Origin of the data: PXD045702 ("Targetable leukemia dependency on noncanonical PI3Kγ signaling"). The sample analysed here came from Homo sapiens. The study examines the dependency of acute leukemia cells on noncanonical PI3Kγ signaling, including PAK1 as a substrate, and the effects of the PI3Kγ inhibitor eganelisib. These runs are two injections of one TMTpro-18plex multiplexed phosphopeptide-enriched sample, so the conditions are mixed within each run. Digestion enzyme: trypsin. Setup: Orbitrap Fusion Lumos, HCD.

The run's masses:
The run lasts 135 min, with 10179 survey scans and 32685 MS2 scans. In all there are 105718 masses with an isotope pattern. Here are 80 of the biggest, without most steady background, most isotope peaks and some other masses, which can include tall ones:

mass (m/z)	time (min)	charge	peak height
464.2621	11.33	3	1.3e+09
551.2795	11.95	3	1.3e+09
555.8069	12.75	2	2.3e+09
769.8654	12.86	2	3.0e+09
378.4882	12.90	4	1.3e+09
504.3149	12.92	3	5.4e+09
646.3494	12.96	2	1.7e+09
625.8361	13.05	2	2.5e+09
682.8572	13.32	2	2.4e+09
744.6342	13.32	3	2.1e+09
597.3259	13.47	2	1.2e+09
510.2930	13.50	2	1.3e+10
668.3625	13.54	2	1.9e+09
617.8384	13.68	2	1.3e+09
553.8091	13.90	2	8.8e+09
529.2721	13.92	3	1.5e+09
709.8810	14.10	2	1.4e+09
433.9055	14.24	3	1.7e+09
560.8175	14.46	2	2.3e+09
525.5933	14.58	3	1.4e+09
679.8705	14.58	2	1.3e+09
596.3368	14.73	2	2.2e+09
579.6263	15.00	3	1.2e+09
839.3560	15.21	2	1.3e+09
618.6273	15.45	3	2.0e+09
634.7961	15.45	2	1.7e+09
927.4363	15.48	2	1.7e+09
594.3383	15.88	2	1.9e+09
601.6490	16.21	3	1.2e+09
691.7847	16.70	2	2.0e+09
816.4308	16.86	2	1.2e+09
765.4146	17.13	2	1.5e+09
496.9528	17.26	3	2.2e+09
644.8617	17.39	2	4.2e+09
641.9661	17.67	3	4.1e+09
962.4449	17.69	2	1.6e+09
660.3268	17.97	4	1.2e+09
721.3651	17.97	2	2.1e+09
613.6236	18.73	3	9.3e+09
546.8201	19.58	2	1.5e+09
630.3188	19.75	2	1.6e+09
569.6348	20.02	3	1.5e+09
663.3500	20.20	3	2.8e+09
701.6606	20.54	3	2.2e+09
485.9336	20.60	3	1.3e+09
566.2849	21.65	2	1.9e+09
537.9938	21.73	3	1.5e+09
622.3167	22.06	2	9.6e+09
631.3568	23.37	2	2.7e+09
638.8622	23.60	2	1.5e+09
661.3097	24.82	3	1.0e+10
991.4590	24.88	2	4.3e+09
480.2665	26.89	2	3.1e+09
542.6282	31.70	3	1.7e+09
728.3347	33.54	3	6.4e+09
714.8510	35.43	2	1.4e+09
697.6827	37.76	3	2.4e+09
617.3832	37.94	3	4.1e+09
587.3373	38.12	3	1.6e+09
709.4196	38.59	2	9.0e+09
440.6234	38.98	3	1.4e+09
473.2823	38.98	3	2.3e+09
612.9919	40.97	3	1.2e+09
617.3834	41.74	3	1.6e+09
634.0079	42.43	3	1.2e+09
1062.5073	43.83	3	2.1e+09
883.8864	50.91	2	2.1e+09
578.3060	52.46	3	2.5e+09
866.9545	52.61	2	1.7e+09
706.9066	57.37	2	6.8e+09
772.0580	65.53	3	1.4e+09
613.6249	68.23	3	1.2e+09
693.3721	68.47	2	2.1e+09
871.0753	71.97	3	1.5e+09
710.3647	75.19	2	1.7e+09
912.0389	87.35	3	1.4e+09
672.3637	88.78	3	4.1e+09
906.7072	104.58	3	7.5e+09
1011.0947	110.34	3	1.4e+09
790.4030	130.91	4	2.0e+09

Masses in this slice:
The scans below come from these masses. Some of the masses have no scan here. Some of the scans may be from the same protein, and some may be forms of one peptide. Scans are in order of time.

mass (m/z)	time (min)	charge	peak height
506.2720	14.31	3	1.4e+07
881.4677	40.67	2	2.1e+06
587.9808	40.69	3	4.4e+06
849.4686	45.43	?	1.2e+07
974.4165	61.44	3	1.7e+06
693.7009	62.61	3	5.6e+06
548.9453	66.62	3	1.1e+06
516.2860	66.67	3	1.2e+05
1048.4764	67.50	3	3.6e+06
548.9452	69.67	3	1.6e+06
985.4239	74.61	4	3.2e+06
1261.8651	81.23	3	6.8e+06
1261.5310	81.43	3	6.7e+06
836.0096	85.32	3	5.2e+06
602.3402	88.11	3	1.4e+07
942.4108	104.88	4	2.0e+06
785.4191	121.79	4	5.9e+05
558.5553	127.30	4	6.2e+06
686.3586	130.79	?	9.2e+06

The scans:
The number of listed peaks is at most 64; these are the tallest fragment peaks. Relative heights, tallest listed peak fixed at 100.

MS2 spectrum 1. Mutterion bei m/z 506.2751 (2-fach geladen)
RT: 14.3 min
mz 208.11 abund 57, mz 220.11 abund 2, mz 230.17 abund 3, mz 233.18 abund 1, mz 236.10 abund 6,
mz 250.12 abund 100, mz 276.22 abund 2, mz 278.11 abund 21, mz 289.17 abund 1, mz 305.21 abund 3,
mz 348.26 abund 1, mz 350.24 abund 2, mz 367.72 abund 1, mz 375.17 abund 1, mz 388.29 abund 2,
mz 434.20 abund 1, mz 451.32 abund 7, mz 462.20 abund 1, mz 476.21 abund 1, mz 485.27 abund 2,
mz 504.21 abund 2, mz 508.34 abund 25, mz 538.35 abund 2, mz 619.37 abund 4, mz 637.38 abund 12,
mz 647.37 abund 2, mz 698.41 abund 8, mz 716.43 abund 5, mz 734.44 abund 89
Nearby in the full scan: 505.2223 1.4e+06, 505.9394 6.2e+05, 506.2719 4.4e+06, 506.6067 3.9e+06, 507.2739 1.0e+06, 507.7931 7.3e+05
Explained peaks: no ion series assigned
Call: unknown

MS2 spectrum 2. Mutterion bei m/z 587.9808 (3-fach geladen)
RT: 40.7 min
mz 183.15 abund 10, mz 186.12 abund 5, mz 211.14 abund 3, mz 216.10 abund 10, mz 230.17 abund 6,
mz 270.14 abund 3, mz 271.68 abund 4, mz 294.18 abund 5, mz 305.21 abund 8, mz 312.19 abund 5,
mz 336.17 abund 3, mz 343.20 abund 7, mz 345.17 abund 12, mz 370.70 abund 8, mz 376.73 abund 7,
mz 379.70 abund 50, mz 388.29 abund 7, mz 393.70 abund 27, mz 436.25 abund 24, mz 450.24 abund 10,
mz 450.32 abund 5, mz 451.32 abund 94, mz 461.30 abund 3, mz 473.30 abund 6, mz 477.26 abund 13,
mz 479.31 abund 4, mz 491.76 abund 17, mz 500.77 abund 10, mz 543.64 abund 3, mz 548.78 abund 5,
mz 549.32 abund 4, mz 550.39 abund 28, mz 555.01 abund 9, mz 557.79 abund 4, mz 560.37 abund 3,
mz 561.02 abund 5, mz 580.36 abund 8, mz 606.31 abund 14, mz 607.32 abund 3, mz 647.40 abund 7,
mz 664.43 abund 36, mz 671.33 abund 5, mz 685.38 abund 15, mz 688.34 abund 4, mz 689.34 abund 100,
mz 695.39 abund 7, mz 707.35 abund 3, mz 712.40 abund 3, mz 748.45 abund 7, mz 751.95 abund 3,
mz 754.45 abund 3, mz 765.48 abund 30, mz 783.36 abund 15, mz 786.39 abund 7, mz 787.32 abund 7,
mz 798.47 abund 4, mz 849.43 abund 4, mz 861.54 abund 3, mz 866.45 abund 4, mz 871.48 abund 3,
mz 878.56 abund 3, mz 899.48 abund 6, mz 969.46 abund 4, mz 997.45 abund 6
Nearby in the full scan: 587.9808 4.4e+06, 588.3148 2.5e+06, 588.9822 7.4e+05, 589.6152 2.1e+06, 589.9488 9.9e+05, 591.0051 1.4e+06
Explained peaks: [(451.32, "y1 +K[+304.2071]"), (550.39, "y2 +V"), (664.43, "y3 +N"), (765.48, "y4 +T"), (878.56, "y5 +L"), (477.26, "b2 +[+304.2071]-GD"), (606.31, "b3 +E"), (787.32, "b4 +T[+79.9663]"), (997.45, "b6 +PL"), (647.40, "y3-NH3"), (748.45, "y4-NH3"), (861.54, "y5-NH3"), (479.31, "y6-H2O²⁺"), (689.34, "b4-H3PO4"), (786.39, "b5-H3PO4"), (899.48, "b6-H3PO4"), (969.46, "a6"), (183.15, "int. PL-CO"), (211.14, "int. PL"), (216.10, "int. TN"), (294.18, "int. PLT-H2O"), (312.19, "int. PLT"), (305.21, "intact tag")]
Call: [+304.2071]-GDET[+79.9663]PLTNVK[+304.2071]
Posterior probability: 99%
Source protein: Isoform 2 of Bromodomain-containing protein 8 (BRD8, Q9H0E9-2) (or a close relative)

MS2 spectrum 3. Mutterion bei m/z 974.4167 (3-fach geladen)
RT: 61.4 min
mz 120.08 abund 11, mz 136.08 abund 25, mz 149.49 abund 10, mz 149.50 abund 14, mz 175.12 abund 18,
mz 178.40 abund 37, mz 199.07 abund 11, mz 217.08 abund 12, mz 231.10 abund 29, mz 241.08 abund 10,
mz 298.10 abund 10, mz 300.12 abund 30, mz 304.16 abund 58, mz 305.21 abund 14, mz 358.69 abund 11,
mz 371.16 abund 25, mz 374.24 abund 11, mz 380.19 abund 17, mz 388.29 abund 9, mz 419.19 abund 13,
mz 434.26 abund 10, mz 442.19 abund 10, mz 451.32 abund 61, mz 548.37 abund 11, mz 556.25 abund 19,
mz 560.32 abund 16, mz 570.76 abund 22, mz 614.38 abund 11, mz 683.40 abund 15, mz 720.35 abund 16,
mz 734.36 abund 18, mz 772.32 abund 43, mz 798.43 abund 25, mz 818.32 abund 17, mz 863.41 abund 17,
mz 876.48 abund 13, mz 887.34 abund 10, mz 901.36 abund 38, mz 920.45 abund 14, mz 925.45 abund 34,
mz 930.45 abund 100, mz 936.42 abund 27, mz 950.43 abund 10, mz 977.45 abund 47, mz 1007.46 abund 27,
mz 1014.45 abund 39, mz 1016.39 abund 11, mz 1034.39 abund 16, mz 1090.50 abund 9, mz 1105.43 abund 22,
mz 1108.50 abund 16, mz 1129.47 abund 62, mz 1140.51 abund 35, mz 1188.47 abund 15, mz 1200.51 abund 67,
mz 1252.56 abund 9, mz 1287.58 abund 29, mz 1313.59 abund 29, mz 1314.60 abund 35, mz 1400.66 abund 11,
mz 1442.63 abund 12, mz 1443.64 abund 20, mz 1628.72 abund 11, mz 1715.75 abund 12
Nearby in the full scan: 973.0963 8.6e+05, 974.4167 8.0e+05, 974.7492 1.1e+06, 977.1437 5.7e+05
Explained peaks: [(451.32, "y1 +K[+304.2071]"), (614.38, "y2 +Y"), (434.26, "b1 +[+304.2071]-E"), (734.36, "b4 +NGE"), (863.41, "b5 +E"), (977.45, "b6 +N"), (1140.51, "b7 +Y"), (1287.58, "b8 +F"), (1400.66, "b9 +I"), (683.40, "y3-H3PO4"), (798.43, "y4-H3PO4"), (120.08, "immonium F"), (136.08, "immonium Y"), (305.21, "intact tag")]
Call: [+304.2071]-ENGEENYFIDTNS[+79.9663]QDS[+79.9663]YK[+304.2071]
Posterior probability: 65%
Competing matches: [+304.2071]-ENGEENYFIDT[+79.9663]NSQDS[+79.9663]YK[+304.2071] (30%)
Same sequence; the site is what is uncertain.
Source protein: Protein FAM161A (FAM161A, Q3B820)
Likely interfering peptide: [+304.2071]-S[+79.9663]WC[+57.0215]SEATSGQELADLESEHDER (3+), giving y1 175.12, y2 304.16, y3 419.19, y4 556.25, y6 772.32, b3 818.32, y7 901.36, y8 1014.45, b5 1034.39, b6 1105.43, y9 1129.47, y10 1200.51, y11 1313.59, y12 1442.63

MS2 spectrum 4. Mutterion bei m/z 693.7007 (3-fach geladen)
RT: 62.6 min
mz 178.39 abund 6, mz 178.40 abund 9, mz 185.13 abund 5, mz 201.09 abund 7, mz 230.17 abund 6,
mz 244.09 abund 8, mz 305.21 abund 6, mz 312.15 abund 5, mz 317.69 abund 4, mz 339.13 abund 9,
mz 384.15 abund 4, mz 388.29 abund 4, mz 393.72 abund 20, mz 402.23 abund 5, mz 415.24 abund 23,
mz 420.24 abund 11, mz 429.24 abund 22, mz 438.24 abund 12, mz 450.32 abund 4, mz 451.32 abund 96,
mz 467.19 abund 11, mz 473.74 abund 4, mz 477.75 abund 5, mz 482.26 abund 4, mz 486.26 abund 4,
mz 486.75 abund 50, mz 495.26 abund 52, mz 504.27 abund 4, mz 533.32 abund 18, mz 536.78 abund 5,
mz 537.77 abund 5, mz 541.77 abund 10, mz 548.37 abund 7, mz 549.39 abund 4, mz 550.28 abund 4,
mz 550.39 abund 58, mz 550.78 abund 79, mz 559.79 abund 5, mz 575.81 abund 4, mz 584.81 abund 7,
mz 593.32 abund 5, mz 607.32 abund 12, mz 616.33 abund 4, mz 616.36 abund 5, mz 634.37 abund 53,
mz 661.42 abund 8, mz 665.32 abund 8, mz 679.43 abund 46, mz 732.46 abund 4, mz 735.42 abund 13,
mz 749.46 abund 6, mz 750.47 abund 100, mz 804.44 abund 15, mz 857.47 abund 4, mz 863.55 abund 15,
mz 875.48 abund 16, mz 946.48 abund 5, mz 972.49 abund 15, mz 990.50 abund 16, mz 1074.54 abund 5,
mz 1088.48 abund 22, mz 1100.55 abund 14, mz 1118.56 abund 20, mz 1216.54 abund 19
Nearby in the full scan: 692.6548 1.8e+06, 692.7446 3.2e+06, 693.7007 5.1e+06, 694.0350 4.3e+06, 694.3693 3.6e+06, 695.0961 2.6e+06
Explained peaks: [(451.32, "y1 +K[+304.2071]"), (550.39, "y2 +V"), (679.43, "y3 +E"), (750.47, "y4 +A"), (863.55, "y5 +I"), (420.24, "b1 +[+304.2071]-D"), (533.32, "b2 +I"), (634.37, "b3 +T"), (735.42, "b4 +T"), (1088.48, "b7 +S[+79.9663]AD"), (1216.54, "b8 +Q"), (661.42, "y3-H2O"), (732.46, "y4-H2O"), (616.36, "b3-H2O"), (804.44, "b5-H3PO4"), (875.48, "b6-H3PO4"), (990.50, "b7-H3PO4"), (1118.56, "b8-H3PO4"), (185.13, "int. IA"), (201.09, "int. AE"), (244.09, "int. DQ"), (305.21, "intact tag")]
Call: [+304.2071]-DITTS[+79.9663]ADQIAEVK[+304.2071]
Posterior probability: 98%
Source protein: Protein phosphatase Slingshot homolog 2 (SSH2, Q76I76)

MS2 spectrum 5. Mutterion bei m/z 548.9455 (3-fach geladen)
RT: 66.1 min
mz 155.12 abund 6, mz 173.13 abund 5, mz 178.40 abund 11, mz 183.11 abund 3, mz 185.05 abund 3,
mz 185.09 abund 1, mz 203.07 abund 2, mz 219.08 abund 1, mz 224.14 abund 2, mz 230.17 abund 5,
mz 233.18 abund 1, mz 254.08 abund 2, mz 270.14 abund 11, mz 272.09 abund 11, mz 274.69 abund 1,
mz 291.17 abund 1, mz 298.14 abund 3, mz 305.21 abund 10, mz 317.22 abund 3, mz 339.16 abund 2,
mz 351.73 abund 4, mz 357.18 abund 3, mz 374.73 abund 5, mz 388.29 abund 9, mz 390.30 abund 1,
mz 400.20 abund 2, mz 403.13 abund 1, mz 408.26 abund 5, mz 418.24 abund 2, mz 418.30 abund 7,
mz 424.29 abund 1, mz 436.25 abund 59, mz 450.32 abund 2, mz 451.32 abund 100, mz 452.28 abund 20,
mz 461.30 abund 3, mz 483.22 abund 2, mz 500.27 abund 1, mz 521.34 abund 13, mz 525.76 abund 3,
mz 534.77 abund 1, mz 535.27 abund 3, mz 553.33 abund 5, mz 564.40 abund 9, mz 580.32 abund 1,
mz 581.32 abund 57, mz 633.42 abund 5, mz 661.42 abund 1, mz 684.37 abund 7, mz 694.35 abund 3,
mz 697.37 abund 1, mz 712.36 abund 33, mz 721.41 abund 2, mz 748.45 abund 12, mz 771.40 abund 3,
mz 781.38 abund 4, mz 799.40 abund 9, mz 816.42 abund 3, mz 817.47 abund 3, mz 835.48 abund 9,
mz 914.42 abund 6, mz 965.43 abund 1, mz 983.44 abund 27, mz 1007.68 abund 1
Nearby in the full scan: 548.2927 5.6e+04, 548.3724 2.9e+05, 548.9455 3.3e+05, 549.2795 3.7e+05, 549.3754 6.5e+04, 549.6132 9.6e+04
Explained peaks: [(451.32, "y1 +K[+304.2071]"), (564.40, "y2 +L"), (452.28, "b1 +[+304.2071]-F"), (581.32, "b2 +E"), (712.36, "b3 +M"), (799.40, "b4 +S"), (914.42, "b5 +D"), (633.42, "y3-H3PO4"), (317.22, "y3-H3PO4²⁺"), (748.45, "y4-H3PO4"), (374.73, "y4-H3PO4²⁺"), (835.48, "y5-H3PO4"), (418.24, "y5-H3PO4²⁺"), (694.35, "b3-H2O"), (781.38, "b4-H2O"), (983.44, "b6-H3PO4"), (424.29, "a1"), (553.33, "a2"), (684.37, "a3"), (771.40, "a4"), (185.05, "int. SD-H2O"), (203.07, "int. SD"), (219.08, "int. MS"), (305.21, "intact tag")]
Call: [+304.2071]-FEMSDS[+79.9663]LK[+304.2071]
Posterior probability: 99%
Source protein: Isoform 2 of Bromodomain-containing protein 8 (BRD8, Q9H0E9-2) (or a close relative)

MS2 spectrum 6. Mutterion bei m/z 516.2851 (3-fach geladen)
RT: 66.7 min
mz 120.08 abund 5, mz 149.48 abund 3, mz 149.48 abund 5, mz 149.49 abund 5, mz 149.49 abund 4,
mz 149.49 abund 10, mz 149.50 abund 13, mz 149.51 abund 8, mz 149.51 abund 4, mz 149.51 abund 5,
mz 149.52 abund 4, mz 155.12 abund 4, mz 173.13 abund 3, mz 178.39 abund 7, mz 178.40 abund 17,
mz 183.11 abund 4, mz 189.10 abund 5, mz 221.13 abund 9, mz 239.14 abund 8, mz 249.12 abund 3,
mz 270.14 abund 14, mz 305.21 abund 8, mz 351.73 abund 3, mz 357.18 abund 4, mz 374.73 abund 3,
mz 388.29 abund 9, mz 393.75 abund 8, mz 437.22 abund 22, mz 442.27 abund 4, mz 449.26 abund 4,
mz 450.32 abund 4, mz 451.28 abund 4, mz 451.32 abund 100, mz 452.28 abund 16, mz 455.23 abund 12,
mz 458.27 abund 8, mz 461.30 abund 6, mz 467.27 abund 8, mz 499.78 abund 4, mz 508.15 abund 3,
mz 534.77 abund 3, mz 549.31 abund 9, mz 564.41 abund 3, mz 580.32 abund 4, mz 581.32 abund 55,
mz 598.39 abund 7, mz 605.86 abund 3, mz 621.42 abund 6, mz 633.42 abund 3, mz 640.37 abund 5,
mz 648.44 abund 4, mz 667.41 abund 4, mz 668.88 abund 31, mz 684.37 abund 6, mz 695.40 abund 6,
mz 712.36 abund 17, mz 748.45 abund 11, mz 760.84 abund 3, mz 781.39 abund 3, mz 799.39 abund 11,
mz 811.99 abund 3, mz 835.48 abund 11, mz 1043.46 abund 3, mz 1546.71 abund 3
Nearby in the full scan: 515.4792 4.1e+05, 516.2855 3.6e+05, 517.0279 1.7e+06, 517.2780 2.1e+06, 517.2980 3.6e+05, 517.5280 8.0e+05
Relative to scan 5, this peptide measures about 97.98 Da lighter. Shared peaks include scan 5's b1, b2, b3, b4, y1 and y2.
Explained peaks: [(451.32, "y1 +K[+304.2071]"), (564.41, "y2 +L"), (633.42, "y3 +S[-18.0106]"), (748.45, "y4 +D"), (374.73, "y4²⁺"), (835.48, "y5 +S"), (452.28, "b1 +[+304.2071]-F"), (581.32, "b2 +E"), (712.36, "b3 +M"), (799.39, "b4 +S"), (781.39, "b4-H2O"), (684.37, "a3"), (155.12, "int. S[-18.0106]L-CO"), (183.11, "int. S[-18.0106]L"), (120.08, "immonium F"), (305.21, "intact tag")]
Call: [+304.2071]-FEMSDS[-18.0106]LK[+304.2071]
Posterior probability: 90%
Source protein: Isoform 2 of Bromodomain-containing protein 8 (BRD8, Q9H0E9-2) (or a close relative)

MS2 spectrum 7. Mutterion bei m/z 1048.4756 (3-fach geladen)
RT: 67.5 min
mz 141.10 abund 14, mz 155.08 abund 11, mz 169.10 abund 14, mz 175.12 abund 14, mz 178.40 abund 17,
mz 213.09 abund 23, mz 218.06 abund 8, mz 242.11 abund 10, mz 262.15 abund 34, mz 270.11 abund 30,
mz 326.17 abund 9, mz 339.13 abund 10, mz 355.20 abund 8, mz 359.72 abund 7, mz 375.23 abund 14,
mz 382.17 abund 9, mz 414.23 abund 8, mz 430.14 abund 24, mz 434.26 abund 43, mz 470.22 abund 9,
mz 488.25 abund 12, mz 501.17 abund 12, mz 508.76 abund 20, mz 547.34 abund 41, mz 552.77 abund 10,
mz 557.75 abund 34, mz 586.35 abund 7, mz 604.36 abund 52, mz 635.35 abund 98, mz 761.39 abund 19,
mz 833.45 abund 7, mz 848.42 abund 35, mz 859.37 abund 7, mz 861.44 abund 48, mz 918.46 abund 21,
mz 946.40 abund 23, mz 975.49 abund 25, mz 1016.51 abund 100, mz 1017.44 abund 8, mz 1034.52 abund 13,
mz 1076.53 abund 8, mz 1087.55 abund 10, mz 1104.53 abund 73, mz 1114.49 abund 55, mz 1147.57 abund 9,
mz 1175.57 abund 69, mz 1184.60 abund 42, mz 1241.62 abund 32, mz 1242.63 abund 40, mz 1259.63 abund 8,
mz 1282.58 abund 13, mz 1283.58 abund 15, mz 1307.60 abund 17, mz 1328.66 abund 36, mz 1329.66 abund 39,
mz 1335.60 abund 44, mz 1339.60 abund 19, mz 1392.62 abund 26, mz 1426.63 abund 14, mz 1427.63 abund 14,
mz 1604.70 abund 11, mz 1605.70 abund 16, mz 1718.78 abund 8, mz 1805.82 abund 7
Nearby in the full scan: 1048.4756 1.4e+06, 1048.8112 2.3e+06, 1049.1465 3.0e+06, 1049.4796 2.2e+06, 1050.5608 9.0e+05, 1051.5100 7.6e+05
Explained peaks: [(175.12, "y1 +R"), (262.15, "y2 +S"), (375.23, "y3 +L"), (635.35, "y5 +PY"), (859.37, "y7 +GS[+79.9663]"), (946.40, "y8 +S"), (1017.44, "y9 +A"), (1114.49, "y10 +P"), (557.75, "y10²⁺"), (1282.58, "y12 +PA"), (1339.60, "y13 +G"), (1426.63, "y14 +S"), (434.26, "b1 +[+304.2071]-E"), (547.34, "b2 +L"), (604.36, "b3 +G"), (861.44, "b5 +PC[+57.0215]"), (918.46, "b6 +G"), (975.49, "b7 +G"), (1104.53, "b8 +E"), (1175.57, "b9 +A"), (1335.60, "b10 +C[+57.0215]"), (1392.62, "b11 +G"), (1604.70, "b13 +PD"), (761.39, "y7-H3PO4"), (848.42, "y8-H3PO4"), (1016.51, "y10-H3PO4"), (508.76, "y10-H3PO4²⁺"), (1087.55, "y11-H3PO4"), (1184.60, "y12-H3PO4"), (1241.62, "y13-H3PO4"), (1328.66, "y14-H3PO4"), (586.35, "b3-H2O"), (833.45, "a5"), (1076.53, "a8"), (1147.57, "a9"), (1307.60, "a10"), (141.10, "int. PA-CO"), (155.08, "int. GP"), (169.10, "int. PA"), (213.09, "int. PD"), (218.06, "int. C[+57.0215]G"), (242.11, "int. SGP"), (270.11, "int. GPD"), (326.17, "int. PDL"), (355.20, "int. LSGP"), (430.14, "int. C[+57.0215]GPD"), (470.22, "int. PDLSG"), (501.17, "int. PC[+57.0215]GGE"), (1242.63, "y13-H3PO4 13C"), (1283.58, "y12 13C"), (1329.66, "y14-H3PO4 13C"), (1427.63, "y14 13C"), (1605.70, "b13 13C")]
Call: [+304.2071]-ELGPC[+57.0215]GGEAC[+57.0215]GPDLSGPAPASGS[+79.9663]PYLSR
Posterior probability: 99%
Source protein: Serine/threonine-protein kinase LMTK2 (LMTK2, Q8IWU2)

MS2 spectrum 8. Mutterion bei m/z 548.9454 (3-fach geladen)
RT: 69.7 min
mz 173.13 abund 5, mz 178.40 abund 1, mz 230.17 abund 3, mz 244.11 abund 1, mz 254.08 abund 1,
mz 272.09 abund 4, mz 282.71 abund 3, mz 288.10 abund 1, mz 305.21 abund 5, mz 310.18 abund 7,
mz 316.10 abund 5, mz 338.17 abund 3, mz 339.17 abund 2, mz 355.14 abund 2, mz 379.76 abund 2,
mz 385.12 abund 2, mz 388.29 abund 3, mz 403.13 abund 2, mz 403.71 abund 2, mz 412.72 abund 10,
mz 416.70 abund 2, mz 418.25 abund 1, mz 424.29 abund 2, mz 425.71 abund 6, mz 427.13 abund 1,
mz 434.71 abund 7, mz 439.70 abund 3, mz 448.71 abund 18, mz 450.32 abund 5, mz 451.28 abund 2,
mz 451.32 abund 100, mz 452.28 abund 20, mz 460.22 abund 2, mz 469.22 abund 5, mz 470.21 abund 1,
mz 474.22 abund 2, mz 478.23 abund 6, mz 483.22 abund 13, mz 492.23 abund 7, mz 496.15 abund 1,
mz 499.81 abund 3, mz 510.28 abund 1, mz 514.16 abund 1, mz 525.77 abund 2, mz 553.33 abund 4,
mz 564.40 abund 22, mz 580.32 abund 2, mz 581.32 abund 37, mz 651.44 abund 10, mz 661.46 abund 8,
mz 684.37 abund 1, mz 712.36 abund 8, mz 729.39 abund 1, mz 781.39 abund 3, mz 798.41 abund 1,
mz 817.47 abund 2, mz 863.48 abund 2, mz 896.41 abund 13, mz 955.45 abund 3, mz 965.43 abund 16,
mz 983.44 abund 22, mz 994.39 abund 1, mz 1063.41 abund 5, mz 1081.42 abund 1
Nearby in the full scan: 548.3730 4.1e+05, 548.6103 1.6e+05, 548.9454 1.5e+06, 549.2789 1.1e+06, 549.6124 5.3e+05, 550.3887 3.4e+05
The same precursor as scan 5, but 4 min later. A modification may sit on another residue here, which would move the fragments between the two sites. Recurring here: that scan's b1, b2, b3, y1 and y2.
Explained peaks: [(451.32, "y1 +K[+304.2071]"), (564.40, "y2 +L"), (282.71, "y2²⁺"), (651.44, "y3 +S"), (452.28, "b1 +[+304.2071]-F"), (581.32, "b2 +E"), (712.36, "b3 +M"), (994.39, "b5 +S[+79.9663]D"), (1081.42, "b6 +S"), (418.25, "y5-H3PO4²⁺"), (781.39, "b4-H3PO4"), (896.41, "b5-H3PO4"), (983.44, "b6-H3PO4"), (1063.41, "b6-H2O"), (424.29, "a1"), (553.33, "a2"), (684.37, "a3"), (305.21, "intact tag")]
Call: [+304.2071]-FEMS[+79.9663]DSLK[+304.2071]
Posterior probability: 99%
Source protein: Isoform 2 of Bromodomain-containing protein 8 (BRD8, Q9H0E9-2) (or a close relative)

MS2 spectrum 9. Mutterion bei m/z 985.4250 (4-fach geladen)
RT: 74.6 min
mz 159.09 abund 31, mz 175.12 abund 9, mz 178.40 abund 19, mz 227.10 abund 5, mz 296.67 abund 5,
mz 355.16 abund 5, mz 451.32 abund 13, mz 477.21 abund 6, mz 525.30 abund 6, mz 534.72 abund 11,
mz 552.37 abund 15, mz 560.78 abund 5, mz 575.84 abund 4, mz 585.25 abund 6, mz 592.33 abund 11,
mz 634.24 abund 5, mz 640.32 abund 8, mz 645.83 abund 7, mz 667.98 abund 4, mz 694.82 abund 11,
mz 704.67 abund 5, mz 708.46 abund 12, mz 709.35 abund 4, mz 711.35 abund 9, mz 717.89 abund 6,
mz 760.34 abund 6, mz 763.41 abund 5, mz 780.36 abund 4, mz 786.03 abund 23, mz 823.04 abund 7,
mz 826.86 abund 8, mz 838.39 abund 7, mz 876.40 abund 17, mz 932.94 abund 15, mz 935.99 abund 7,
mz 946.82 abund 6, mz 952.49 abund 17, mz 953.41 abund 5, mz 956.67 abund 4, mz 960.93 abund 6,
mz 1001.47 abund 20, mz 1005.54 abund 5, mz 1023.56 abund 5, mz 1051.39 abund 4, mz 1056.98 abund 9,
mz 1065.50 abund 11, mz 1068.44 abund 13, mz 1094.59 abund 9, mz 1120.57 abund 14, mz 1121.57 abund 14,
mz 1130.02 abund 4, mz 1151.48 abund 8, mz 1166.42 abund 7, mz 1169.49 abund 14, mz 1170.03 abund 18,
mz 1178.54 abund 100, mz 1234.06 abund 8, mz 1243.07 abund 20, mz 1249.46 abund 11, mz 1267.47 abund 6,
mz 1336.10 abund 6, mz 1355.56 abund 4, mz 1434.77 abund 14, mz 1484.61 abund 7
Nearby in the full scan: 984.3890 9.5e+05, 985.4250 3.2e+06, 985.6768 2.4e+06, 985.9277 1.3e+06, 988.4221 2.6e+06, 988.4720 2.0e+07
Explained peaks: [(175.12, "y1 +R"), (592.33, "y4 +FNR"), (296.67, "y4²⁺"), (1120.57, "y8"), (560.78, "y8²⁺"), (826.86, "y12²⁺"), (876.40, "y13²⁺ +V"), (932.94, "y14²⁺ +L"), (1001.47, "y15²⁺ +H"), (667.98, "y15³⁺"), (1065.50, "y16²⁺ +Q"), (1130.02, "y17²⁺ +E"), (1178.54, "y18²⁺ +P"), (786.03, "y18³⁺"), (1243.07, "y19²⁺ +E"), (1336.10, "y20²⁺ +W"), (525.30, "b2 +[+304.2071]-GY"), (640.32, "b3 +D"), (1051.39, "b6 +S[+79.9663]ED"), (1166.42, "b7 +D"), (1267.47, "b8 +T"), (1056.98, "y16-NH3²⁺"), (1170.03, "y18-NH3²⁺"), (1234.06, "y19-H2O²⁺"), (709.35, "b4-H3PO4"), (838.39, "b5-H3PO4"), (953.41, "b6-H3PO4"), (1068.44, "b7-H3PO4"), (1169.49, "b8-H3PO4"), (1249.46, "b8-H2O"), (1355.56, "b9-H3PO4"), (1484.61, "b10-H3PO4"), (227.10, "int. EP"), (355.16, "int. PEQ"), (159.09, "immonium W"), (1121.57, "y8 13C")]
Call: [+304.2071]-GYDS[+79.9663]EDDTWEPEQHLVNC[+57.0215]EEYIHDFNRR isolated at M+1
Posterior probability: 99%
Source protein: Chromodomain Y-like protein (CDYL, Q9Y232)

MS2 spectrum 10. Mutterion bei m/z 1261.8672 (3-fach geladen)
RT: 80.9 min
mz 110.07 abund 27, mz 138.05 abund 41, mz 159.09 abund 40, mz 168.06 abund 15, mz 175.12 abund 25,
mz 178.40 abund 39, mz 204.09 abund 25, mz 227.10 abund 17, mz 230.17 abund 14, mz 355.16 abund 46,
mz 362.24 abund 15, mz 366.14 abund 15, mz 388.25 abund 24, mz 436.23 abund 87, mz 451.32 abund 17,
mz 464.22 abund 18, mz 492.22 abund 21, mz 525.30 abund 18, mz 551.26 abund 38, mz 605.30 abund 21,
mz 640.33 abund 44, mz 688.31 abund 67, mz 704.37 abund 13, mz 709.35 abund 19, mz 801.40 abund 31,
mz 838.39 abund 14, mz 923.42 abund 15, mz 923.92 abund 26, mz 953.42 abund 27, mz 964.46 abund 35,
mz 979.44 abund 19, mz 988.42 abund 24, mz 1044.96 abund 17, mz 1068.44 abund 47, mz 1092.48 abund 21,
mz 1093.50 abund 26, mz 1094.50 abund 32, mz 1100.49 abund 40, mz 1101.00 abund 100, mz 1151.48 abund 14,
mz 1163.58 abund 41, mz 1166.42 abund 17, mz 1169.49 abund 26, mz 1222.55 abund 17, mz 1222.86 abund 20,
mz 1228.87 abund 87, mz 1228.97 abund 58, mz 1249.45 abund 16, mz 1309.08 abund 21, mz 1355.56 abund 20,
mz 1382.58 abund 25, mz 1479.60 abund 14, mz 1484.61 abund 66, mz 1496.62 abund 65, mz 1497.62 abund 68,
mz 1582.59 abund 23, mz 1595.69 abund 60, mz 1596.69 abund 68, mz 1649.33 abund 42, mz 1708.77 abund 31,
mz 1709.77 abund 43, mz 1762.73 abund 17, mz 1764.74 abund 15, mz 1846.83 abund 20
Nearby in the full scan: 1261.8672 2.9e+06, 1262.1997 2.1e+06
Explained peaks: [(175.12, "y1 +R"), (436.23, "y3 +FN"), (551.26, "y4 +D"), (688.31, "y5 +H"), (801.40, "y6 +I"), (964.46, "y7 +Y"), (1093.50, "y8 +E"), (1222.55, "y9 +E"), (1382.58, "y10 +C[+57.0215]"), (1496.62, "y11 +N"), (1595.69, "y12 +V"), (1708.77, "y13 +L"), (923.42, "y14²⁺ +H"), (1100.49, "y17²⁺ +PEQ"), (362.24, "b1 +[+304.2071]-G"), (525.30, "b2 +Y"), (640.33, "b3 +D"), (1166.42, "b7"), (1582.59, "b10 +TWE"), (1479.60, "y11-NH3"), (709.35, "b4-H3PO4"), (838.39, "b5-H3PO4"), (953.42, "b6-H3PO4"), (1068.44, "b7-H3PO4"), (1169.49, "b8-H3PO4"), (1249.45, "b8-H2O"), (1355.56, "b9-H3PO4"), (1484.61, "b10-H3PO4"), (988.42, "b14-H3PO4²⁺"), (1044.96, "b15-H3PO4²⁺"), (227.10, "int. EP"), (355.16, "int. PEQ"), (492.22, "int. PEQH"), (605.30, "int. PEQHL"), (704.37, "int. PEQHLV"), (110.07, "immonium H"), (159.09, "immonium W"), (923.92, "y14²⁺ 13C"), (1094.50, "y8 13C"), (1101.00, "y17²⁺ 13C"), (1497.62, "y11 13C"), (1596.69, "y12 13C"), (1709.77, "y13 13C")]
Call: [+304.2071]-GYDS[+79.9663]EDDTWEPEQHLVNC[+57.0215]EEYIHDFNR isolated at M+2
Posterior probability: 99%
Source protein: Chromodomain Y-like protein (CDYL, Q9Y232)

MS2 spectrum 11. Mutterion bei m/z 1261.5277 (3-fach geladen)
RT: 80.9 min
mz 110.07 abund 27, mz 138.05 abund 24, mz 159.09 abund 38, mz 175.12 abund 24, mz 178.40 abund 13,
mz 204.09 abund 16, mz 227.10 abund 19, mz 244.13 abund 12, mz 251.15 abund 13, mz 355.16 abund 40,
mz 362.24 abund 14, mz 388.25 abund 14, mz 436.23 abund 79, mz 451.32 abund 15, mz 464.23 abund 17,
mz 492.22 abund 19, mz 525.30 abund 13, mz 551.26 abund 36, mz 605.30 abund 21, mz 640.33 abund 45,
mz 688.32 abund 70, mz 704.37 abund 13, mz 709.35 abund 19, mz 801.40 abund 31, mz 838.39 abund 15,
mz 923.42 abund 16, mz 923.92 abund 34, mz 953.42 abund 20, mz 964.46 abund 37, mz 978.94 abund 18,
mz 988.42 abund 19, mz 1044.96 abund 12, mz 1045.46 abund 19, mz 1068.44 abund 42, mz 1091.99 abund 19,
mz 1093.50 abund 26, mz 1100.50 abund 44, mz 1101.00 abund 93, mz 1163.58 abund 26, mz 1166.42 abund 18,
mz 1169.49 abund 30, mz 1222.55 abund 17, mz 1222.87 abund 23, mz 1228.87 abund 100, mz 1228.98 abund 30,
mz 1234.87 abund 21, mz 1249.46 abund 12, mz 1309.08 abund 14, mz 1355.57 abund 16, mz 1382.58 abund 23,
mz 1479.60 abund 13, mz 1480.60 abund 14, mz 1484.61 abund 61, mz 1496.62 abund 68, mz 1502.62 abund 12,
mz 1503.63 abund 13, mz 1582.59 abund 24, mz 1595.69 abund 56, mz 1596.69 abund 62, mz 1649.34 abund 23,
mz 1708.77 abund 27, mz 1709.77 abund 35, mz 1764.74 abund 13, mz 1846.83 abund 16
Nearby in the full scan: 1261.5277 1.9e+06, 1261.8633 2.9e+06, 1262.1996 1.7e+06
Explained peaks: [(175.12, "y1 +R"), (436.23, "y3 +FN"), (551.26, "y4 +D"), (688.32, "y5 +H"), (801.40, "y6 +I"), (964.46, "y7 +Y"), (1093.50, "y8 +E"), (1222.55, "y9 +E"), (1382.58, "y10 +C[+57.0215]"), (1496.62, "y11 +N"), (1595.69, "y12 +V"), (1708.77, "y13 +L"), (923.42, "y14²⁺ +H"), (1100.50, "y17²⁺ +PEQ"), (362.24, "b1 +[+304.2071]-G"), (525.30, "b2 +Y"), (640.33, "b3 +D"), (1166.42, "b7"), (1582.59, "b10 +TWE"), (1479.60, "y11-NH3"), (978.94, "y15-NH3²⁺"), (1091.99, "y17-NH3²⁺"), (709.35, "b4-H3PO4"), (838.39, "b5-H3PO4"), (953.42, "b6-H3PO4"), (1068.44, "b7-H3PO4"), (1169.49, "b8-H3PO4"), (1249.46, "b8-H2O"), (1355.57, "b9-H3PO4"), (1484.61, "b10-H3PO4"), (988.42, "b14-H3PO4²⁺"), (1044.96, "b15-H3PO4²⁺"), (227.10, "int. EP"), (251.15, "int. HL"), (355.16, "int. PEQ"), (492.22, "int. PEQH"), (605.30, "int. PEQHL"), (704.37, "int. PEQHLV"), (110.07, "immonium H"), (159.09, "immonium W"), (923.92, "y14²⁺ 13C"), (1045.46, "b15-H3PO4²⁺ 13C"), (1101.00, "y17²⁺ 13C"), (1480.60, "y11-NH3 13C"), (1596.69, "y12 13C"), (1709.77, "y13 13C")]
Call: [+304.2071]-GYDS[+79.9663]EDDTWEPEQHLVNC[+57.0215]EEYIHDFNR isolated at M+1
Posterior probability: 99%
Source protein: Chromodomain Y-like protein (CDYL, Q9Y232)

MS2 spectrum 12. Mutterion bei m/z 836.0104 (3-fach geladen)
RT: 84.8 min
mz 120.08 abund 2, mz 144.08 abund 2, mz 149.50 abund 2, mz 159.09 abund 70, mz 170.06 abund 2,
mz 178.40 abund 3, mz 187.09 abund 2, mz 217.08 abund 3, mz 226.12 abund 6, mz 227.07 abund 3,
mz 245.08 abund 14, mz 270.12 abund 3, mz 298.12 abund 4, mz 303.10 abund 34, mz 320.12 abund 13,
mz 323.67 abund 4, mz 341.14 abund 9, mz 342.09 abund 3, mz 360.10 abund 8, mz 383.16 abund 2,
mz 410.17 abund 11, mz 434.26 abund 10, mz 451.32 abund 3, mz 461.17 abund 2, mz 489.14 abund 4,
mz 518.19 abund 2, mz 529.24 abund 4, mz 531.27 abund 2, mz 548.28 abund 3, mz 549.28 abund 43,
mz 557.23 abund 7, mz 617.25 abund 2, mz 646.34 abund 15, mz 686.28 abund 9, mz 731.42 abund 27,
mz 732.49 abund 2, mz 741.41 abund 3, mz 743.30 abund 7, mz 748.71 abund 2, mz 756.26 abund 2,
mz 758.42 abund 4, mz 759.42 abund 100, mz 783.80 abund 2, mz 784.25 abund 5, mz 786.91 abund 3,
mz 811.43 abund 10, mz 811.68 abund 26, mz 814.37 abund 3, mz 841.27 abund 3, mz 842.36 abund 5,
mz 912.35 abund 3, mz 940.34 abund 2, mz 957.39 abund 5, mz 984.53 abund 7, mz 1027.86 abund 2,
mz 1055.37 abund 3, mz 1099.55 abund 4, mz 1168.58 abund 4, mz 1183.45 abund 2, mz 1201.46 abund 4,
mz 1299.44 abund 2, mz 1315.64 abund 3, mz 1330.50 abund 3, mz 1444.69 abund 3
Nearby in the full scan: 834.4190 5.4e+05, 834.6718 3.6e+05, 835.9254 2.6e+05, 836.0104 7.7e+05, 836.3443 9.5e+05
Explained peaks: [(320.12, "y2 +WD"), (434.26, "b1 +[+304.2071]-E"), (549.28, "b2 +D"), (646.34, "b3 +P"), (759.42, "b4 +L"), (984.53, "b6 +PQ"), (1099.55, "b7 +D"), (531.27, "b2-H2O"), (741.41, "b4-H2O"), (1168.58, "b8-H3PO4"), (1315.64, "b9-H3PO4"), (1444.69, "b10-H3PO4"), (731.42, "a4"), (217.08, "int. DE-CO"), (226.12, "int. PQ"), (227.07, "int. DE-H2O"), (245.08, "int. DE"), (341.14, "int. PQD"), (342.09, "int. DED-H2O"), (360.10, "int. DED"), (489.14, "int. DEDE"), (784.25, "int. PQDS[+79.9663]FE"), (120.08, "immonium F"), (159.09, "immonium W")]
Call: [+304.2071]-EDPLPQDS[+79.9663]FEGVDEDEWD
Posterior probability: 99%
Source protein: Coronin-7 (CORO7, P57737)

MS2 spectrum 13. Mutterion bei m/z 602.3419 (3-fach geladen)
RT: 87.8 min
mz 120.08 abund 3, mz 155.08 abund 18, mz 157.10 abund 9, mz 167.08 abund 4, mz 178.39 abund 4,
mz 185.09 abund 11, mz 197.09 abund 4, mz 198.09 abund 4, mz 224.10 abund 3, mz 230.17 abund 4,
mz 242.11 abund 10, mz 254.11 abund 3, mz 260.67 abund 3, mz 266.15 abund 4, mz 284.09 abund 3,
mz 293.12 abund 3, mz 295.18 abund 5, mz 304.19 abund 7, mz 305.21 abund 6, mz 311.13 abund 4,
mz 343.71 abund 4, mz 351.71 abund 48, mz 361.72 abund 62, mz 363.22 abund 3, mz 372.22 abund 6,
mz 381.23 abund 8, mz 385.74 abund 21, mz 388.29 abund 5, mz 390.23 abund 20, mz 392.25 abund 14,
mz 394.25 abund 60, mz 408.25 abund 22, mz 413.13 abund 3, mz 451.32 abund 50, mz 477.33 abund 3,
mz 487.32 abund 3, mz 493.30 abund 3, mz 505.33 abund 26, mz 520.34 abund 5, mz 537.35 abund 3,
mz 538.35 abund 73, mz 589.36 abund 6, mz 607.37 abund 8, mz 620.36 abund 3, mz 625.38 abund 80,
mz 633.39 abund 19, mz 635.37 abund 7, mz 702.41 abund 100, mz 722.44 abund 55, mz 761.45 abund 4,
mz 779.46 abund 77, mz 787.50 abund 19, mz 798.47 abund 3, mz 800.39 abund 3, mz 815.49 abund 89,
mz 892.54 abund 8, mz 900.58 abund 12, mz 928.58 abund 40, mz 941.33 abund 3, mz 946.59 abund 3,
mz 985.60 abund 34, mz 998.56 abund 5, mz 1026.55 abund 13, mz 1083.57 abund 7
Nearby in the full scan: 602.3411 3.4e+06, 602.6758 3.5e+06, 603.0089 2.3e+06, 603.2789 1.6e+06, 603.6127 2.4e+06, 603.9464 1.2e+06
Explained peaks: [(451.32, "y1 +K[+304.2071]"), (538.35, "y2 +S"), (625.38, "y3 +S"), (722.44, "y4 +P"), (361.72, "y4²⁺"), (779.46, "y5 +G"), (390.23, "y5²⁺"), (892.54, "y6 +L"), (392.25, "b1 +[+304.2071]-S"), (505.33, "b2 +L"), (633.39, "b3 +Q"), (800.39, "b4 +S[+79.9663]"), (1026.55, "b6 +LL"), (1083.57, "b7 +G"), (520.34, "y2-H2O"), (260.67, "y2-H2O²⁺"), (607.37, "y3-H2O"), (304.19, "y3-H2O²⁺"), (761.45, "y5-H2O"), (381.23, "y5-H2O²⁺"), (487.32, "b2-H2O"), (702.41, "b4-H3PO4"), (815.49, "b5-H3PO4"), (928.58, "b6-H3PO4"), (985.60, "b7-H3PO4"), (477.33, "a2"), (998.56, "a6"), (155.08, "int. GP"), (157.10, "int. PS-CO"), (167.08, "int. PS-H2O"), (185.09, "int. PS"), (224.10, "int. GPS-H2O"), (242.11, "int. GPS"), (305.21, "intact tag")]
Call: [+304.2071]-SLQS[+79.9663]LLGPSSK[+304.2071]
Posterior probability: 99%
Source protein: Coronin-7 (CORO7, P57737)

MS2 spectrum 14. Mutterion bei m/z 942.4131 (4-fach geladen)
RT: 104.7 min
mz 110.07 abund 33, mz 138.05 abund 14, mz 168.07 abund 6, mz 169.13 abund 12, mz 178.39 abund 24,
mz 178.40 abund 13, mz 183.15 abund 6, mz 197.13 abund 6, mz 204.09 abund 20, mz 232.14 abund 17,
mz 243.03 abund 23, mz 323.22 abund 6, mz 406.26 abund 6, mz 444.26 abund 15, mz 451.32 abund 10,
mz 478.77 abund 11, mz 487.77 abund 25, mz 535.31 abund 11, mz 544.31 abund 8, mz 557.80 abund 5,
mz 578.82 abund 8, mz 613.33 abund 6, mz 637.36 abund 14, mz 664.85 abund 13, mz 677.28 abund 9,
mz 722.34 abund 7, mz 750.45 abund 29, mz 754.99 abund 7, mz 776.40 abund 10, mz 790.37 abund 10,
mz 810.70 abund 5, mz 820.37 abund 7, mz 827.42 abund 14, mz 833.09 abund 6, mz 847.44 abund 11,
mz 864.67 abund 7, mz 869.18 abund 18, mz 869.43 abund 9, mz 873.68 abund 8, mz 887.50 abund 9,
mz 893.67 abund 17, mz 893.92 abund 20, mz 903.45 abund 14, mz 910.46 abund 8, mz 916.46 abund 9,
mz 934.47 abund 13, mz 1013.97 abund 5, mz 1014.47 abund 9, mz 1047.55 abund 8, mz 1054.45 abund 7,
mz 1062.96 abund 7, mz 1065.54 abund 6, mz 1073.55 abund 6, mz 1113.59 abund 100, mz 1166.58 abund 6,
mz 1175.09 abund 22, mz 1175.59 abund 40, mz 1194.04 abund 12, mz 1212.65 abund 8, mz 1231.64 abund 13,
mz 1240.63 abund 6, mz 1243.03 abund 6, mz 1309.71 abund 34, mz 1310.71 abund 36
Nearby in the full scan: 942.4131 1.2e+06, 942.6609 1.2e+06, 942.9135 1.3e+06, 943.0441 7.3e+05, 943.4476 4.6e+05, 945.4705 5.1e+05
Explained peaks: [(232.14, "y2 +GR"), (677.28, "y6"), (790.37, "y7 +L"), (903.45, "y8 +I"), (1113.59, "y10 +PI"), (1212.65, "y11 +V"), (1309.71, "y12 +P"), (637.36, "b3 +[+304.2071]-AFN"), (750.45, "b4 +L"), (887.50, "b5 +H"), (444.26, "b5²⁺"), (478.77, "b6-H3PO4²⁺"), (535.31, "b7-H3PO4²⁺"), (578.82, "b8-H3PO4²⁺"), (110.07, "immonium H"), (1310.71, "y12 13C")]
Call: [+304.2071]-AFNLHS[+79.9663]LSS[+79.9663]ES[+79.9663]EDETEHPVPIILSNEDGR
Posterior probability: 25%
Competing matches: [+304.2071]-AFNLHS[+79.9663]LSSES[+79.9663]EDET[+79.9663]EHPVPIILSNEDGR (15%); [+304.2071]-AFNLHS[+79.9663]LSS[+79.9663]ESEDET[+79.9663]EHPVPIILSNEDGR (10%); [+304.2071]-AFNLHSLS[+79.9663]S[+79.9663]ES[+79.9663]EDETEHPVPIILSNEDGR (10%)
Same sequence; the site is what is uncertain.
Source protein: Serine/threonine-protein kinase LMTK2 (LMTK2, Q8IWU2), if the peptide is right

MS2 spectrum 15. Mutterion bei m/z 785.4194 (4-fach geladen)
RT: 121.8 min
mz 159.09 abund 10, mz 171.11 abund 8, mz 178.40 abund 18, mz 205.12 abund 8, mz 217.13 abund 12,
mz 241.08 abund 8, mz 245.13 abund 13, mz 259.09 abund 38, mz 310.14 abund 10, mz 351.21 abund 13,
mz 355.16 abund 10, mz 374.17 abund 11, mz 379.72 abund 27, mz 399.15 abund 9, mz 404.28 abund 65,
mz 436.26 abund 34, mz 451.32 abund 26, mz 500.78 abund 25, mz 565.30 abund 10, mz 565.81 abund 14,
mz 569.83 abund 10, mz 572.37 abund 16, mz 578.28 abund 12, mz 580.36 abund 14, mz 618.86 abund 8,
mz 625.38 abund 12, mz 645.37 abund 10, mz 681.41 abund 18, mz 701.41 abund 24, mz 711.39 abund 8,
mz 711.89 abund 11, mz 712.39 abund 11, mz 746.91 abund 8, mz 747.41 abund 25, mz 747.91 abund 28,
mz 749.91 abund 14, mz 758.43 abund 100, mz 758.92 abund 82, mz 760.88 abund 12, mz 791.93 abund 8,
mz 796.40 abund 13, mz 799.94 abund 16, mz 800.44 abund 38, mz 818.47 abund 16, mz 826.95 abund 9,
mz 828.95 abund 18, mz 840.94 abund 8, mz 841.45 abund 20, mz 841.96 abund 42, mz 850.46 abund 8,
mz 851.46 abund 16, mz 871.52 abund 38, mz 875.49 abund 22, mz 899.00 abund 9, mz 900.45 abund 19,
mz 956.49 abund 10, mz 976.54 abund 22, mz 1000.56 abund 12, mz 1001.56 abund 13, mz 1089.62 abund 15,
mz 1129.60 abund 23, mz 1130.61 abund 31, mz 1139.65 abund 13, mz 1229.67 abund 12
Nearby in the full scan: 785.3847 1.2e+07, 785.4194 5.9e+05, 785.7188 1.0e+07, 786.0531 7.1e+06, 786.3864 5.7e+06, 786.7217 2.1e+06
Explained peaks: [(451.32, "y1 +K[+304.2071]"), (580.36, "y2 +E"), (681.41, "y3 +T"), (818.47, "y4 +H"), (875.49, "y5 +G"), (976.54, "y6 +T"), (1089.62, "y7 +L"), (645.37, "y9²⁺ +TV"), (404.28, "b1 +[+304.2071]-V"), (572.37, "b3 +PA"), (701.41, "b4 +E"), (758.43, "b5 +G"), (871.52, "b6 +L"), (1000.56, "b7 +E"), (1129.60, "b8 +E"), (799.94, "y12-H3PO4²⁺"), (850.46, "y13-H3PO4²⁺"), (355.16, "int. PAEG"), (1001.56, "b7 13C"), (1130.61, "b8 13C")]
Call: [+304.2071]-VPAEGLEEVLTT[+79.9663]PETVLTGHTEK[+304.2071]
Posterior probability: 95%
Source protein: Coronin-7 (CORO7, P57737)

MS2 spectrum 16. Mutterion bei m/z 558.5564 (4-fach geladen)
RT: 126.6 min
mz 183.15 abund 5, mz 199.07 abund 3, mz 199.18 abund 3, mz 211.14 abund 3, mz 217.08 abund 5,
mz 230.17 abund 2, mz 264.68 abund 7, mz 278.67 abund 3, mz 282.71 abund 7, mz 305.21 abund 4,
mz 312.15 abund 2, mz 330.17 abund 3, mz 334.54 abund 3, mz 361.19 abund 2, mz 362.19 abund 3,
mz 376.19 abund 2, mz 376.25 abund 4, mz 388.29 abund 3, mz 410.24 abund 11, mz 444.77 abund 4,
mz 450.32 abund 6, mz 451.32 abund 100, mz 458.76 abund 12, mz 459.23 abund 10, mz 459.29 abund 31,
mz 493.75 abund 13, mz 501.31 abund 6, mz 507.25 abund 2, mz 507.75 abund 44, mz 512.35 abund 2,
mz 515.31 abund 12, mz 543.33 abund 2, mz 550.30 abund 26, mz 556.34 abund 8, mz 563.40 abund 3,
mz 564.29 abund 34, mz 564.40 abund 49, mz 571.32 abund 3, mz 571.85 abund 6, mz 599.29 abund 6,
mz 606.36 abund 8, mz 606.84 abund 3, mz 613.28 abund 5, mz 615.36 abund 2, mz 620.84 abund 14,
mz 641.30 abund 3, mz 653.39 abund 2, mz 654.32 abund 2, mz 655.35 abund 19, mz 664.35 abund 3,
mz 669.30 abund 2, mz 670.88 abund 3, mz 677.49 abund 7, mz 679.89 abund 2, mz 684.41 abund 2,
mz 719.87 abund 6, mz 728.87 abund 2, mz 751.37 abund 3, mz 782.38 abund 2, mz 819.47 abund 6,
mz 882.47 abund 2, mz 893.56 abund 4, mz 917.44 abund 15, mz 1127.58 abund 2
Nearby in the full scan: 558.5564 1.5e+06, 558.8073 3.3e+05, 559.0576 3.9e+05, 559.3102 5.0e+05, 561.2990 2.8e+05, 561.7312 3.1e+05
Explained peaks: [(451.32, "y1 +K[+304.2071]"), (564.40, "y2 +L"), (282.71, "y2²⁺"), (677.49, "y3 +L"), (893.56, "y5 +SE"), (376.25, "b1 +[+304.2071]-A"), (654.32, "b3 +T[+79.9663]P"), (751.37, "b4 +P"), (459.29, "b2-H3PO4"), (556.34, "b3-H3PO4"), (653.39, "b4-H3PO4"), (917.44, "b6-H3PO4"), (1127.58, "b8-H3PO4"), (183.15, "int. PL-CO"), (199.07, "int. SE-H2O"), (211.14, "int. PL"), (217.08, "int. SE"), (312.15, "int. LSE-H2O"), (330.17, "int. LSE"), (669.30, "int. PPPS[+79.9663]PL"), (305.21, "intact tag")]
Call: [+304.2071]-AT[+79.9663]PPPS[+79.9663]PLLSELLK[+304.2071]
Posterior probability: 99%
Source protein: Isoform 2 of Bromodomain-containing protein 8 (BRD8, Q9H0E9-2) (or a close relative)

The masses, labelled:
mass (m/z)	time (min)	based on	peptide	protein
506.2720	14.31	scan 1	not assigned	-
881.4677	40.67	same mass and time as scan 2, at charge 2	[+304.2071]-GDET[+79.9663]PLTNVK[+304.2071]	BRD8 (or a close relative)
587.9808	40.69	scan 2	[+304.2071]-GDET[+79.9663]PLTNVK[+304.2071]	BRD8 (or a close relative)
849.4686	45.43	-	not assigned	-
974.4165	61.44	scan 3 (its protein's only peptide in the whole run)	[+304.2071]-ENGEENYFIDTNS[+79.9663]QDS[+79.9663]YK[+304.2071] (site uncertain)	FAM161A (rests on one peptide)
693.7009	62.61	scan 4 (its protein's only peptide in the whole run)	[+304.2071]-DITTS[+79.9663]ADQIAEVK[+304.2071]	SSH2 (rests on one peptide)
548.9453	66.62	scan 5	[+304.2071]-FEMSDS[+79.9663]LK[+304.2071]	BRD8 (or a close relative)
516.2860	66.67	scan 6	[+304.2071]-FEMSDS[-18.0106]LK[+304.2071]	BRD8 (or a close relative)
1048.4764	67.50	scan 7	[+304.2071]-ELGPC[+57.0215]GGEAC[+57.0215]GPDLSGPAPASGS[+79.9663]PYLSR	LMTK2
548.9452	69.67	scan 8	[+304.2071]-FEMS[+79.9663]DSLK[+304.2071]	BRD8 (or a close relative)
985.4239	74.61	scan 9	[+304.2071]-GYDS[+79.9663]EDDTWEPEQHLVNC[+57.0215]EEYIHDFNRR isolated at M+1	CDYL
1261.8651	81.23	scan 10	[+304.2071]-GYDS[+79.9663]EDDTWEPEQHLVNC[+57.0215]EEYIHDFNR isolated at M+2	CDYL
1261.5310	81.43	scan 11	[+304.2071]-GYDS[+79.9663]EDDTWEPEQHLVNC[+57.0215]EEYIHDFNR isolated at M+1	CDYL
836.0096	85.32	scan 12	[+304.2071]-EDPLPQDS[+79.9663]FEGVDEDEWD	CORO7
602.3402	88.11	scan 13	[+304.2071]-SLQS[+79.9663]LLGPSSK[+304.2071]	CORO7
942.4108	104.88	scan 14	[+304.2071]-AFNLHS[+79.9663]LSS[+79.9663]ES[+79.9663]EDETEHPVPIILSNEDGR (only a guess)	LMTK2, if the peptide is right
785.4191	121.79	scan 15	[+304.2071]-VPAEGLEEVLTT[+79.9663]PETVLTGHTEK[+304.2071]	CORO7
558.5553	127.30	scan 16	[+304.2071]-AT[+79.9663]PPPS[+79.9663]PLLSELLK[+304.2071]	BRD8 (or a close relative)
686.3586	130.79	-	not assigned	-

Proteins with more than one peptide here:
- Scans 2, 5, 6, 8 and 16: 3 peptides of Isoform 2 of Bromodomain-containing protein 8 (BRD8, Q9H0E9-2). These scans cover residues 263-276, 639-648 and 678-685 of its 951 residues. Each could also come from a close relative.
- Scans 9, 10 and 11: 2 peptides of Chromodomain Y-like protein (CDYL, Q9Y232). These scans cover residues 85-112 of its 598 residues.
- Scans 12, 13 and 15: 3 peptides of Coronin-7 (CORO7, P57737). These scans cover residues 462-472, 574-596 and 908-925 of its 925 residues.